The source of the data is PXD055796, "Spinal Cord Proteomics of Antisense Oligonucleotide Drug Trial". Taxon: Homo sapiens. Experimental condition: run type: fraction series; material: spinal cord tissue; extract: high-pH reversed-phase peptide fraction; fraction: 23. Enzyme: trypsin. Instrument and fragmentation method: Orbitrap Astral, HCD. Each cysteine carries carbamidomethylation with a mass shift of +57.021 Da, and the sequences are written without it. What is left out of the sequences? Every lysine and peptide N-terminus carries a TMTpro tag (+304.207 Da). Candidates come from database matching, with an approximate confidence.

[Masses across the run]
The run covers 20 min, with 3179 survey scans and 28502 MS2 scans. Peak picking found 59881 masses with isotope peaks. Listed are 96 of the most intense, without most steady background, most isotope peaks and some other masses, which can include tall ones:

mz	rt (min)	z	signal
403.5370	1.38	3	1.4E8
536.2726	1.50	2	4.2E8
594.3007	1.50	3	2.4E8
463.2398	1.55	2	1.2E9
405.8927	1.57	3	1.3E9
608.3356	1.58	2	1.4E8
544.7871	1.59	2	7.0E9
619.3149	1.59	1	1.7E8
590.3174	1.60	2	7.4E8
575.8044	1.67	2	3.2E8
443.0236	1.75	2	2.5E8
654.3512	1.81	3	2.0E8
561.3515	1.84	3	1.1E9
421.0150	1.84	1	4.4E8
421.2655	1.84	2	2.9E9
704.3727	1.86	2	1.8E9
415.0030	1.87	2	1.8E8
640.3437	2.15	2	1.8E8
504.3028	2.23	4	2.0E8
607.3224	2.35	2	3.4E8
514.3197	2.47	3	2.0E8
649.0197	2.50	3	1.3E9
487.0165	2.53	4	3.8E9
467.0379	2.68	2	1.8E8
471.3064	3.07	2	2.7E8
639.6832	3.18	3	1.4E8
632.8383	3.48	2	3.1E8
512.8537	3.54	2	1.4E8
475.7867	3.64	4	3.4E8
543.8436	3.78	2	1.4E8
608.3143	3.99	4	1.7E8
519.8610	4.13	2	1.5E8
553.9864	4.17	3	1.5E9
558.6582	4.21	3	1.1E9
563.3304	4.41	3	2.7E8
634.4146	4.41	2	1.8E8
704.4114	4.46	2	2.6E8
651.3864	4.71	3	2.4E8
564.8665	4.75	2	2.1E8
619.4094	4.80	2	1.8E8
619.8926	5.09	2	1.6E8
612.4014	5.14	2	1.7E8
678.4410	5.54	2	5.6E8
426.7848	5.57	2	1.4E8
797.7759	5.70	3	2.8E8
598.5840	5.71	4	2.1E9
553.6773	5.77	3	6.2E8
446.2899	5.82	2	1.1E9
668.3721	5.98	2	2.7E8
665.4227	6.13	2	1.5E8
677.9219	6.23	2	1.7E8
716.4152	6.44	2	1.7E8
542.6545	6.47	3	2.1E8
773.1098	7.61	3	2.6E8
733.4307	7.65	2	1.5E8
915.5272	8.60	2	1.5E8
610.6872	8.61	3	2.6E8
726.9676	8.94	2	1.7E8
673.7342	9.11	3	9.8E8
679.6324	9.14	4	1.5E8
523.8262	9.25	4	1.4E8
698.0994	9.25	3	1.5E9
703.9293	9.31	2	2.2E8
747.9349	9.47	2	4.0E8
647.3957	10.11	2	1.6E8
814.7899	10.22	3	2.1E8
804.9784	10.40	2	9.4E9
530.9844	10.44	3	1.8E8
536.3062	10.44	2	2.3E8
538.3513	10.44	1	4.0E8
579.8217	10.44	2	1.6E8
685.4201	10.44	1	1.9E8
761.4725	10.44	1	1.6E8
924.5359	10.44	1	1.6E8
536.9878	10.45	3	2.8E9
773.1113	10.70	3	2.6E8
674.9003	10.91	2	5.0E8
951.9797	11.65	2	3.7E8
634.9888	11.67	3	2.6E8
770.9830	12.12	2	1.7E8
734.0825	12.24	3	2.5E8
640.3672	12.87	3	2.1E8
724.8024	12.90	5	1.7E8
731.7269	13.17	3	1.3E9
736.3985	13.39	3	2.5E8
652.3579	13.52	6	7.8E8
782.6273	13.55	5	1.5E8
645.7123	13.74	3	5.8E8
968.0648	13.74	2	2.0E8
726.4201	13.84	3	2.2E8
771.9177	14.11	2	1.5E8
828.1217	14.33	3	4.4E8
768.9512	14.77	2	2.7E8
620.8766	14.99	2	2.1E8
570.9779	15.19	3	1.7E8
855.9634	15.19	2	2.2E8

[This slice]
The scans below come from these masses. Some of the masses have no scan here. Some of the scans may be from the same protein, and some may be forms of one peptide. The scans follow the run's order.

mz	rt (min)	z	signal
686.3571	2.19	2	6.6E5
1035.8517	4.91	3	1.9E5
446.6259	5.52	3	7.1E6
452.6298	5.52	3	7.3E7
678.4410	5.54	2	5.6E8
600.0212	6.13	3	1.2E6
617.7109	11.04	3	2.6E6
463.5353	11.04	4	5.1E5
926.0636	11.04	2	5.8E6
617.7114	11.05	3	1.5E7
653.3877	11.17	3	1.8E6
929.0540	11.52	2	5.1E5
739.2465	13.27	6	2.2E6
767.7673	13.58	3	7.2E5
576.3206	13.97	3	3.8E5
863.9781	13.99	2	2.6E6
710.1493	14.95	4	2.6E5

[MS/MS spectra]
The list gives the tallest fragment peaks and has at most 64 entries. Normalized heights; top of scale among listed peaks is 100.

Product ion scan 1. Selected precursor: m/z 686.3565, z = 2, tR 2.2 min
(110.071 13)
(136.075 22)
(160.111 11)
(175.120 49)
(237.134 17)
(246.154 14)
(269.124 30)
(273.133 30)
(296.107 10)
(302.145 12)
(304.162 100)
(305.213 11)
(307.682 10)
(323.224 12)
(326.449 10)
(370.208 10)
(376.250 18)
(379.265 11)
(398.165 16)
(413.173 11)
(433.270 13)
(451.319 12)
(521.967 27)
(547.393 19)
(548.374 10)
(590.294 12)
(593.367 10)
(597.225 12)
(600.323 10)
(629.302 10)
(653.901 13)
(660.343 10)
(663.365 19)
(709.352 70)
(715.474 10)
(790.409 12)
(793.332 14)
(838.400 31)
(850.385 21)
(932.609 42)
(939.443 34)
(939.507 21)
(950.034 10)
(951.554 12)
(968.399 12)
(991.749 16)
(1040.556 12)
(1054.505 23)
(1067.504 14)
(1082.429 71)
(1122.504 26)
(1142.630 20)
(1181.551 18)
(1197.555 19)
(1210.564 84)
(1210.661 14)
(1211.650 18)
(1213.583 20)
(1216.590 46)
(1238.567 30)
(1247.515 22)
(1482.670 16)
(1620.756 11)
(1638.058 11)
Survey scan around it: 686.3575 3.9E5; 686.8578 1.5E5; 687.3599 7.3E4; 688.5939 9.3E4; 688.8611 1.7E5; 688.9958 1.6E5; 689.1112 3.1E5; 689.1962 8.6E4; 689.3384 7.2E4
Match: QTEYLEER [0.99]
Peak labels: 136.075: immonium Y | 175.120: y1 | 304.162: y2 | 305.213: intact tag | 433.270: b1 | 663.365: b3 | 709.352: y5 | 838.400: y6 | 939.443: y7 | 939.507: b5

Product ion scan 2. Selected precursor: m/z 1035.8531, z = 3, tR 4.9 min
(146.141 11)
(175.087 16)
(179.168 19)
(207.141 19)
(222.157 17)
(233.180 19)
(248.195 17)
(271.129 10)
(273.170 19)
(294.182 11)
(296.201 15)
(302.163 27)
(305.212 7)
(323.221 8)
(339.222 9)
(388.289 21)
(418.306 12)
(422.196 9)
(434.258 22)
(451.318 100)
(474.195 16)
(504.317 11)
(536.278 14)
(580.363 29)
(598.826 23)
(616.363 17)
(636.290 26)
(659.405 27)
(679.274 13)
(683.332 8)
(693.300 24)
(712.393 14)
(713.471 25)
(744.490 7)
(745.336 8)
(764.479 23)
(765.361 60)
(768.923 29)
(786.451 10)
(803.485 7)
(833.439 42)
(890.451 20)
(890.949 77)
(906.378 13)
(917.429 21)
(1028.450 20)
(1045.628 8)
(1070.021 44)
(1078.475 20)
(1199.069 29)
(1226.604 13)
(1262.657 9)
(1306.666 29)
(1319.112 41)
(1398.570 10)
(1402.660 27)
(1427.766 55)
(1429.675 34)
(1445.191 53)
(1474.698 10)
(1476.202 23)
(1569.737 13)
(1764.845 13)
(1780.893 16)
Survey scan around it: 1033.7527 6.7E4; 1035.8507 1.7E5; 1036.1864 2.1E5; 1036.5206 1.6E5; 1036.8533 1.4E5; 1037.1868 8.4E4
Match: ESEDKPEIEDVGSDEEEEK [0.99]
Peak labels: 305.212: intact tag | 434.258: b1 | 451.318: y1 | 580.363: y2 | 659.405: internal KPE | 712.393: b7^2+ | 765.361: b4 | 768.923: b8^2+ | 833.439: b9^2+ | 890.949: b10^2+ | 1070.021: b14^2+ | 1199.069: b16^2+ | 1319.112: b18-H2O^2+ | 1569.737: y11 | 1780.893: b10

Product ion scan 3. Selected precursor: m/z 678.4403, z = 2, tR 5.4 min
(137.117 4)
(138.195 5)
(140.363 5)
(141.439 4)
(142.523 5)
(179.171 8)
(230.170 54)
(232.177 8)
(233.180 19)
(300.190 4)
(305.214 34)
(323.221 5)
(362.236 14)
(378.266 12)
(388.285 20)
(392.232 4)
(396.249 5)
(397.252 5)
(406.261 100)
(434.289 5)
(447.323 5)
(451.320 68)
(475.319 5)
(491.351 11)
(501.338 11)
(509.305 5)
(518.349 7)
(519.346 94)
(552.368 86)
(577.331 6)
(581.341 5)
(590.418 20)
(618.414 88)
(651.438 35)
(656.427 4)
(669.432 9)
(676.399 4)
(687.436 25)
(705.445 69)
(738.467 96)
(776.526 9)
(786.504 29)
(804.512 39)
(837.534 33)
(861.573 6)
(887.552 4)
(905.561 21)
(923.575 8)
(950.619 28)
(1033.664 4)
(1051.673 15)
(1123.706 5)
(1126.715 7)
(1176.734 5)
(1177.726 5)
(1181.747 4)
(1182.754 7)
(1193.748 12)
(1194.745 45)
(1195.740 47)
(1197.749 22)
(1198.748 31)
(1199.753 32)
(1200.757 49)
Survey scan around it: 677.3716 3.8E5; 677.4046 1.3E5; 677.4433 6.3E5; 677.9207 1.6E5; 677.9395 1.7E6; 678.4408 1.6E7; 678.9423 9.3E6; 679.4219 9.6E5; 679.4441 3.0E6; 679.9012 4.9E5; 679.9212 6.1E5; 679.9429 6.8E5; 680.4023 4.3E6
Match: TLVSVTK [0.99]
Peak labels: 300.190: internal LVS | 305.214: intact tag | 378.266: a1 | 406.261: b1 | 434.289: y1-NH3 | 451.320: y1 | 491.351: a2 | 501.338: b2-H2O | 519.346: b2 | 552.368: y2 | 590.418: a3 | 618.414: b3 | 651.438: y3 | 669.432: parent-H2O^2+ | 687.436: b4-H2O | 705.445: b4 | 738.467: y4 | 786.504: b5-H2O | 804.512: b5 | 837.534: y5 | 887.552: b6-H2O | 905.561: b6 | 950.619: y6

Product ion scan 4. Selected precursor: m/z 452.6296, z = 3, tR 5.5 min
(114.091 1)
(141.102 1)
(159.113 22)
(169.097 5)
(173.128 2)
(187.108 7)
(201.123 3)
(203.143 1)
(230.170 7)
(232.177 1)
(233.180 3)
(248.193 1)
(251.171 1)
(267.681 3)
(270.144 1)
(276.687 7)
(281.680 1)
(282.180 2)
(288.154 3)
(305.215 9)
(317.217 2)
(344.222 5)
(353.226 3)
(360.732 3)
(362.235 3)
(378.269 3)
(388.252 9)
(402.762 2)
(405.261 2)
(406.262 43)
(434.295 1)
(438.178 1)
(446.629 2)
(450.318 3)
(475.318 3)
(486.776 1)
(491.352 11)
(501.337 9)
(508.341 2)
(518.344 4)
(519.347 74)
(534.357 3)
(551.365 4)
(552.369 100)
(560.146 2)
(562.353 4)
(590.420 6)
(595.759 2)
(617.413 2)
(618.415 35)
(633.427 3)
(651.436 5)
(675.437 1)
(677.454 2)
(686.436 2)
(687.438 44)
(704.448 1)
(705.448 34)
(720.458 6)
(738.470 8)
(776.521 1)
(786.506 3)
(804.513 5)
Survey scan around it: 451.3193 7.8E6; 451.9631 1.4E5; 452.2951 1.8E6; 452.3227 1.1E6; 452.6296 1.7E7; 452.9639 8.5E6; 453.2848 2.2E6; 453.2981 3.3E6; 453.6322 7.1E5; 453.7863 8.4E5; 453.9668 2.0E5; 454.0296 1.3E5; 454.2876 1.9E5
The same neutral mass as scan 3, in a different charge state and at about the same time. Recurring here: that scan's b1, b2, b3, b4, b5, y2, y3 and y4.
Match: TLVSVTK [0.95]
Peak labels: 159.113: internal VS-CO | 169.097: internal VS-H2O | 173.128: internal VT-CO | 187.108: internal VS | 201.123: internal VT | 267.681: y2-H2O^2+ | 270.144: internal SVT-H2O | 276.687: y2^2+ | 288.154: internal SVT | 305.215: intact tag | 317.217: y3-H2O^2+ | 360.732: y4-H2O^2+ | 378.269: a1 | 406.262: b1 | 434.295: y1-NH3 | 446.629: parent-H2O^3+ | 491.352: a2 | 501.337: b2-H2O | 519.347: b2 | 534.357: y2-H2O | 552.369: y2 | 590.420: a3 | 618.415: b3 | 633.427: y3-H2O | 651.436: y3 | 677.454: a4 | 687.438: b4-H2O | 705.448: b4 | 720.458: y4-H2O | 738.470: y4 | 776.521: a5 | 786.506: b5-H2O | 804.513: b5

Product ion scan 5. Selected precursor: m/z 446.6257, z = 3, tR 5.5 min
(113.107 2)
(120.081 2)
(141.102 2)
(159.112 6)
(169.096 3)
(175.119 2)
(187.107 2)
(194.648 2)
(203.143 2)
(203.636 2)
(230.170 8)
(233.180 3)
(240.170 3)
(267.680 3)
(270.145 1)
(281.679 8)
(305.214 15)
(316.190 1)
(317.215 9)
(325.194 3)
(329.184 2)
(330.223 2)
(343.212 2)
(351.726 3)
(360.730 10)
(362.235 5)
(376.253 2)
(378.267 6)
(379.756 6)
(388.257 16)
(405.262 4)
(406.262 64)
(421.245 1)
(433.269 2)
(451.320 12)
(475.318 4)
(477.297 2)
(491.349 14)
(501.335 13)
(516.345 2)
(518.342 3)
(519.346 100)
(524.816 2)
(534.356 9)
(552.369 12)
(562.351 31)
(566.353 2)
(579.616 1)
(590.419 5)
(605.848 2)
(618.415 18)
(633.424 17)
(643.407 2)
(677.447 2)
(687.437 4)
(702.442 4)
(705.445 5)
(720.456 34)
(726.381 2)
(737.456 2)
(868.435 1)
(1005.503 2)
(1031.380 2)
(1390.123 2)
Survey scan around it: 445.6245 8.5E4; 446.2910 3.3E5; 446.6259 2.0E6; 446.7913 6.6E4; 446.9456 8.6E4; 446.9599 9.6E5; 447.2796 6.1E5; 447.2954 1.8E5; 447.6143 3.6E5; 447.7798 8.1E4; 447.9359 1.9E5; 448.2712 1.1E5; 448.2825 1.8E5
Relative to scan 3, this peptide measures about 18.01 Da lighter. Shared peaks include that scan's b1, b2, b3, b4 and y1. Moved by the same mass: scan 3's y2 to 534.356, y3 to 633.424, y4 to 720.456.
Match: TLVSVT[-18.0106]K [0.90]
Peak labels: 159.112: internal VS-CO | 169.096: internal VS-H2O | 187.107: internal VS | 267.680: y2^2+ | 270.145: internal SVT[-18.0106] | 305.214: intact tag | 317.215: y3^2+ | 351.726: y4-H2O^2+ | 360.730: y4^2+ | 378.267: a1 | 406.262: b1 | 451.320: y1 | 491.349: a2 | 501.335: b2-H2O | 516.345: y2-H2O | 519.346: b2 | 534.356: y2 | 590.419: a3 | 618.415: b3 | 633.424: y3 | 677.447: a4 | 687.437: b4-H2O | 702.442: y4-H2O | 705.445: b4 | 720.456: y4

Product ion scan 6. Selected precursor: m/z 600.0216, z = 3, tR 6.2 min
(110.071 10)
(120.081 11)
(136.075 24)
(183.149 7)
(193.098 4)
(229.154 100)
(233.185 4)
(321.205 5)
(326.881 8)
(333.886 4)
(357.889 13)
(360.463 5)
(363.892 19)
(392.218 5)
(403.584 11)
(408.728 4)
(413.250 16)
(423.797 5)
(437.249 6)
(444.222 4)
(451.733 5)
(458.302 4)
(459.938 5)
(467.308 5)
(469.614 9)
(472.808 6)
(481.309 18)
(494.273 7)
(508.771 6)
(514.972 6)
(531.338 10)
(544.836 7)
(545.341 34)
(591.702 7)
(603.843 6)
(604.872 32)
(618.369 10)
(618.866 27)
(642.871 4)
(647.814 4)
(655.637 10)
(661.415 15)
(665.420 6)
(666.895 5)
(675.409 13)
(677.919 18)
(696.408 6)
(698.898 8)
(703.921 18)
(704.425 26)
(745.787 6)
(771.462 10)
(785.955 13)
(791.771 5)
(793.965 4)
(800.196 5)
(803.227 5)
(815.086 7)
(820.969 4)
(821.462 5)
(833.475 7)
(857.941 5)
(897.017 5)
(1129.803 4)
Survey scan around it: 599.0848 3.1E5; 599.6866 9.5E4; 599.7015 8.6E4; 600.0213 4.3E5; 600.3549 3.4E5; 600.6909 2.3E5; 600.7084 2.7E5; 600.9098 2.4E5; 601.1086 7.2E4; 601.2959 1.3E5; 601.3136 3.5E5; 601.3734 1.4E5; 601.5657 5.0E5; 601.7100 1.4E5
Match: KHSQFIGYPI [0.80] or KHSQFLGYPI [0.15]
Peak labels (best match): 110.071: immonium H | 120.081: immonium F | 136.075: immonium Y | 229.154: y2 | 392.218: y3 | 481.309: b3^2+ | 545.341: b4^2+ | 618.866: b5^2+ | 666.895: b6-NH3^2+ | 675.409: b6^2+ | 703.921: b7^2+ | 704.425: b7^2+ M+1

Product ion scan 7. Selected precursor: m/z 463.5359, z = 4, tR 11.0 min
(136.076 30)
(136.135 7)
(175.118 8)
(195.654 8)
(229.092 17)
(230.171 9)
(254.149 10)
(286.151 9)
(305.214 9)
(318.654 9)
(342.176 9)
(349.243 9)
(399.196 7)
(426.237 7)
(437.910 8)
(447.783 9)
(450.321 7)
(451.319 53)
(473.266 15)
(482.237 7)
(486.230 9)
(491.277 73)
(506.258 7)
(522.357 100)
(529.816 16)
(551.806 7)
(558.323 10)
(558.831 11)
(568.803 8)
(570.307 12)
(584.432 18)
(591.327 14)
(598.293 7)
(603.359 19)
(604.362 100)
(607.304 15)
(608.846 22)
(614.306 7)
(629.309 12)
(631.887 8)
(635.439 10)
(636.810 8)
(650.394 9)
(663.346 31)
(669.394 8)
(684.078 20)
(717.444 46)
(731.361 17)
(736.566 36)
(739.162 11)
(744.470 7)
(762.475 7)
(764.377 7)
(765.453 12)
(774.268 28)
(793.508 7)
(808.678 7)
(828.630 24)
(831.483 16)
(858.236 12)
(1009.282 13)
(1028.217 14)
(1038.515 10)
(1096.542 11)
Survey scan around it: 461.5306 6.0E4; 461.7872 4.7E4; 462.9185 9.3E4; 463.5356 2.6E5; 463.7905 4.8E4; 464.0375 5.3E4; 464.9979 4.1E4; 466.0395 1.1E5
Match: ADLINNLGTIAK [0.99]
Peak labels: 305.214: intact tag | 342.176: internal INN | 399.196: internal NNLG | 451.319: y1 | 473.266: b2-H2O | 491.277: b2 | 522.357: y2 | 604.362: b3 | 635.439: y3 | 717.444: b4 | 793.508: y5 | 831.483: b5

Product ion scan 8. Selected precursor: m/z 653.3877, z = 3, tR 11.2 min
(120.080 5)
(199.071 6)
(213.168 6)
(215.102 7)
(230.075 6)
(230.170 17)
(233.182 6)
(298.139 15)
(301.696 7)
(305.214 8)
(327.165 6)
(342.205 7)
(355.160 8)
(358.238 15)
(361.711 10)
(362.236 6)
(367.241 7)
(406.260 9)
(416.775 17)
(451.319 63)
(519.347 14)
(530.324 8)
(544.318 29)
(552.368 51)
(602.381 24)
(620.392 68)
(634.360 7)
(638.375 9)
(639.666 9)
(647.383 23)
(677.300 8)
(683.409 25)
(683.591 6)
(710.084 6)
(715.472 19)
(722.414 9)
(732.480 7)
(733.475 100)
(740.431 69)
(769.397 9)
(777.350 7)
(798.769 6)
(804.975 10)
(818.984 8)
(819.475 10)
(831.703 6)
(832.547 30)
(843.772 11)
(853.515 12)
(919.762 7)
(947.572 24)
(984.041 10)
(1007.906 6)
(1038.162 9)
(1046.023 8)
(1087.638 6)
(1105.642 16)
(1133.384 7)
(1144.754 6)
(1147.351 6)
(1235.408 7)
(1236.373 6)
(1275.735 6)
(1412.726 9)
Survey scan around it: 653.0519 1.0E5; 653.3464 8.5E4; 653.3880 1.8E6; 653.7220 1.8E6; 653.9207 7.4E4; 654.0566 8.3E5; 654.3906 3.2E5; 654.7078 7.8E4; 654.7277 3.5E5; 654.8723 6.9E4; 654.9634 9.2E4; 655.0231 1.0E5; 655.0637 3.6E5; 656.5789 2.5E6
Match: TLTIVDTGIGMTK [0.50] or TLTLVDTGIGMTK [0.50]
Peak labels (best match): 215.102: internal VD | 305.214: intact tag | 342.205: y3^2+ | 361.711: y4-H2O^2+ | 406.260: b1 | 451.319: y1 | 519.347: b2 | 552.368: y2 | 602.381: b3-H2O | 620.392: b3 | 647.383: parent-H2O^3+ | 683.409: y3 | 715.472: b4-H2O | 722.414: y4-H2O | 733.475: b4 | 740.431: y4 | 832.547: b5 | 853.515: y5 | 947.572: b6 | 1087.638: b8-H2O | 1105.642: b8 | 1275.735: b10

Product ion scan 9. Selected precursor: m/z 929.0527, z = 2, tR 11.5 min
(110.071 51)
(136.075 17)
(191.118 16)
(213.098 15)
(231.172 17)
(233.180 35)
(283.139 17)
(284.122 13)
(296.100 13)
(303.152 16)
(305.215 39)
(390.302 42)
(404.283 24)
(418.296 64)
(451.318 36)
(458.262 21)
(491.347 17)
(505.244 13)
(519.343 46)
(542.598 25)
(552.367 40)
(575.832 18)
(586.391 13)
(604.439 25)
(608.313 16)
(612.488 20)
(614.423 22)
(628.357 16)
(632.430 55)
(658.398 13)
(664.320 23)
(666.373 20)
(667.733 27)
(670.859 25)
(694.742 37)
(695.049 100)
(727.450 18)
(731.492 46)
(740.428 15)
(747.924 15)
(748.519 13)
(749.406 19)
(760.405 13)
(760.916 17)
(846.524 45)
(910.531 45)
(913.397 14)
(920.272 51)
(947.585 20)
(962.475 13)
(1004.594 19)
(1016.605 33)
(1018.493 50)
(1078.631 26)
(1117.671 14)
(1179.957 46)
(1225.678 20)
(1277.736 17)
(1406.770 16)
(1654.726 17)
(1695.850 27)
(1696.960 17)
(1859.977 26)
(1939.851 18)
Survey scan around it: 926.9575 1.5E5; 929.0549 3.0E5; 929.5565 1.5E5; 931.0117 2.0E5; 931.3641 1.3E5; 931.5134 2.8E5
Match: LTIVDTGIGMTK [0.50] or LTLVDTGIGMTK [0.50]
Peak labels (best match): 305.215: intact tag | 390.302: a1 | 418.296: b1 | 451.318: y1 | 491.347: a2 | 519.343: b2 | 552.367: y2 | 604.439: a3 | 614.423: b3-H2O | 632.430: b3 | 666.373: y3-NH3 | 731.492: b4 | 740.428: y4 | 846.524: b5 | 910.531: y6 | 947.585: b6 | 1004.594: b7 | 1117.671: b8 | 1225.678: y9 | 1406.770: b11

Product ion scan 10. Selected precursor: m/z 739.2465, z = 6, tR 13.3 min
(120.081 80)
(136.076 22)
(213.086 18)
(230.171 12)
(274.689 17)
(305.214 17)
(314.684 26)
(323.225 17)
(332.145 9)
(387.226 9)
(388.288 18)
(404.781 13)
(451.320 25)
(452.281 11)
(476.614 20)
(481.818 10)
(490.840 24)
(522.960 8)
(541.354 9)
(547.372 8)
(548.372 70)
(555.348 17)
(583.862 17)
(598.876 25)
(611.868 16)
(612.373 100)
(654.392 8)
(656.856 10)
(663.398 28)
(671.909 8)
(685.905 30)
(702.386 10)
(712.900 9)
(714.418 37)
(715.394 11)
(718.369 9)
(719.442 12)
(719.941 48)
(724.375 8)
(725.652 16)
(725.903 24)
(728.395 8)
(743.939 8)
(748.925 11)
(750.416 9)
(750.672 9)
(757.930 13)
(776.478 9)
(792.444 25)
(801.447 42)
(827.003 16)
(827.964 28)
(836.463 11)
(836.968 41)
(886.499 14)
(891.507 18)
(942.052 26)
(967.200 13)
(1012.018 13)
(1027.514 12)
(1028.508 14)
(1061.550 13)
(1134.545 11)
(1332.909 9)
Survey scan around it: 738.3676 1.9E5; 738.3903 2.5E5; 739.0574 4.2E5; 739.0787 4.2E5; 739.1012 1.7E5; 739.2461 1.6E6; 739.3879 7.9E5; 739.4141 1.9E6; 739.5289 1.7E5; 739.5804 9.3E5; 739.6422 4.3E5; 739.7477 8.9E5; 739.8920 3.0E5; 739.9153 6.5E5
Match: KAPGFGGFGSSAVSGGSTAAMITETIIETDKPK via the M+1 peak [0.99]
Peak labels: 120.081: immonium F | 274.689: y2^2+ | 305.214: intact tag | 332.145: internal TET | 404.781: b2^2+ | 451.320: y1 | 481.818: b4^2+ | 490.840: y3^2+ | 548.372: y2 | 555.348: b5^2+ | 583.862: b6^2+ | 598.876: y5^2+ | 612.373: b7^2+ | 654.392: y6-H2O^2+ | 663.398: y6^2+ | 685.905: b8^2+ | 714.418: b9^2+ | 719.941: y7^2+ | 748.925: b10-H2O^2+ | 757.930: b10^2+ | 776.478: y8^2+ | 792.444: b11-H2O^2+ | 801.447: b11^2+ | 827.003: y9^2+ | 827.964: b12-H2O^2+ | 836.968: b12^2+ | 886.499: b13^2+ | 942.052: y11^2+

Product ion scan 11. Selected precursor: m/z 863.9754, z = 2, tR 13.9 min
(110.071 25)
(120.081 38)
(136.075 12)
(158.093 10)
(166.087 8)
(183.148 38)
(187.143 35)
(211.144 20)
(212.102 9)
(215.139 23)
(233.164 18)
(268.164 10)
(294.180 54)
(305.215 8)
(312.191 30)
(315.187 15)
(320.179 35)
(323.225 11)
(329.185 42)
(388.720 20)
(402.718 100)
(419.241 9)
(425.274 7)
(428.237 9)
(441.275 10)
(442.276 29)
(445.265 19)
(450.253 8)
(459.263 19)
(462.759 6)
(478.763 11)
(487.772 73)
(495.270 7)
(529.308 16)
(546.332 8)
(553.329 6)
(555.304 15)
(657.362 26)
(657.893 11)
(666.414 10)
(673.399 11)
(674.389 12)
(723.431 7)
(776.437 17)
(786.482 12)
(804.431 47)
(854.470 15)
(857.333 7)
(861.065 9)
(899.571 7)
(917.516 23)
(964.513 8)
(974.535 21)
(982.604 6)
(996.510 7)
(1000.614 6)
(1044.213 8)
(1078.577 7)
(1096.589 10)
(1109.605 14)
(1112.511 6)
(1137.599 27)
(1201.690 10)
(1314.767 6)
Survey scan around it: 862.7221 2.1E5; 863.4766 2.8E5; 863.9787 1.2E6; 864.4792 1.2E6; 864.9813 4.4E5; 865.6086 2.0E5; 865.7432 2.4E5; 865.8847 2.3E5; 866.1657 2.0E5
Match: HSQFIGYPITLF [0.99]
Peak labels: 110.071: immonium H | 120.081: immonium F | 136.075: immonium Y | 166.087: y1 | 294.180: internal PIT-H2O | 305.215: intact tag | 312.191: internal PIT | 425.274: internal PITL | 442.276: b1 | 478.763: b6-H2O^2+ | 487.772: b6^2+ | 529.308: b2 | 657.362: b3 | 776.437: a4 | 804.431: b4 | 917.516: b5 | 974.535: b6 | 1109.605: a7 | 1137.599: b7

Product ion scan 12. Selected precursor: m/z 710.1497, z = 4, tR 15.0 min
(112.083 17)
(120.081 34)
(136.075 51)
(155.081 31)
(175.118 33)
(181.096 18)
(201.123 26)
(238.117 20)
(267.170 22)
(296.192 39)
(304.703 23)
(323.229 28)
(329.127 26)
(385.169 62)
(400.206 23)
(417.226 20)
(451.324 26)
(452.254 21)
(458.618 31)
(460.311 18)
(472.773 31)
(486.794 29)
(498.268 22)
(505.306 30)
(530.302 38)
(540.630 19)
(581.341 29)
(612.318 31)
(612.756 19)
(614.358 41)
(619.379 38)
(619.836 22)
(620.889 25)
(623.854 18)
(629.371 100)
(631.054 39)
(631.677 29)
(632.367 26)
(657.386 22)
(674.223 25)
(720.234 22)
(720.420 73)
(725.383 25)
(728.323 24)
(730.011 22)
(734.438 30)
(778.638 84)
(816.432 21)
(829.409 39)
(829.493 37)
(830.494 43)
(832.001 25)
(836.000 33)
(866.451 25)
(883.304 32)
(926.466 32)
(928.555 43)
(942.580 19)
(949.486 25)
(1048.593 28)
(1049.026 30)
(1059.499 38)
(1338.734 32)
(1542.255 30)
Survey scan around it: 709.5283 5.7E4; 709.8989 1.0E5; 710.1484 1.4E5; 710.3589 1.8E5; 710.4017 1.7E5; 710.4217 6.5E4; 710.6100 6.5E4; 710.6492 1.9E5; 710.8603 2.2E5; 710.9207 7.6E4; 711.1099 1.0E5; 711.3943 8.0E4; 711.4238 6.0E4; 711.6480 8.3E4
Match: NSITLTNLTPGTEYVVSIVALNGR via the M+1 peak [0.90]
Peak labels: 136.075: immonium Y | 175.118: y1 | 385.169: internal PGTE | 505.306: y10-H2O^2+ | 530.302: y5 | 619.379: b3 | 629.371: y6 | 720.420: b4 | 829.493: y8 | 830.494: y8 M+1 | 928.555: y9 | 1048.593: b7

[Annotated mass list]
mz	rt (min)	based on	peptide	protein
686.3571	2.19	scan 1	QTEYLEER	HSP90AA1 (or a close relative)
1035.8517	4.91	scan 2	ESEDKPEIEDVGSDEEEEK	HSP90AA1
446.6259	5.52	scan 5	TLVSVT[-18.0106]K	HSP90AA1 (or a close relative)
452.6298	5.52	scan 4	TLVSVTK	HSP90AA1 (or a close relative)
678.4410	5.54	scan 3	TLVSVTK	HSP90AA1 (or a close relative)
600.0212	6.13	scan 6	KHSQFIGYPI (I or L uncertain)	HSP90AA1 (or a close relative)
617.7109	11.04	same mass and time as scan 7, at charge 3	ADLINNLGTIAK	HSP90AA1 (or a close relative)
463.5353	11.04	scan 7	ADLINNLGTIAK	HSP90AA1 (or a close relative)
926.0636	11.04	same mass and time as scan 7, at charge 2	ADLINNLGTIAK	HSP90AA1 (or a close relative)
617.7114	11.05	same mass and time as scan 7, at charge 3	ADLINNLGTIAK	HSP90AA1 (or a close relative)
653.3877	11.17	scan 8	TLTIVDTGIGMTK (I or L uncertain)	HSP90AA1 (or a close relative)
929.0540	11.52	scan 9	LTIVDTGIGMTK (I or L uncertain)	HSP90AA1 (or a close relative)
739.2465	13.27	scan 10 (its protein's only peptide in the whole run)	KAPGFGGFGSSAVSGGSTAAMITETIIETDKPK via the M+1 peak	ARCN1 (rests on one peptide)
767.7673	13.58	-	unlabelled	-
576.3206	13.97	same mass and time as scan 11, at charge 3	HSQFIGYPITLF	HSP90AA1 (or a close relative)
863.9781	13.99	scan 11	HSQFIGYPITLF	HSP90AA1 (or a close relative)
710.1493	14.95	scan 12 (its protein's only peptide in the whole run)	NSITLTNLTPGTEYVVSIVALNGR via the M+1 peak	FN1 (rests on one peptide)

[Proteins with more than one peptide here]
- Scans 1, 2, 3, 4, 5, 6, 7, 8, 9 and 11: 8 peptides of Heat shock protein HSP 90-alpha (HSP90AA1, P07900). These scans cover residues 88-112, 194-201, 209-221, 251-269 and 540-546 of its 732 residues. 7 of the peptides could also come from a close relative.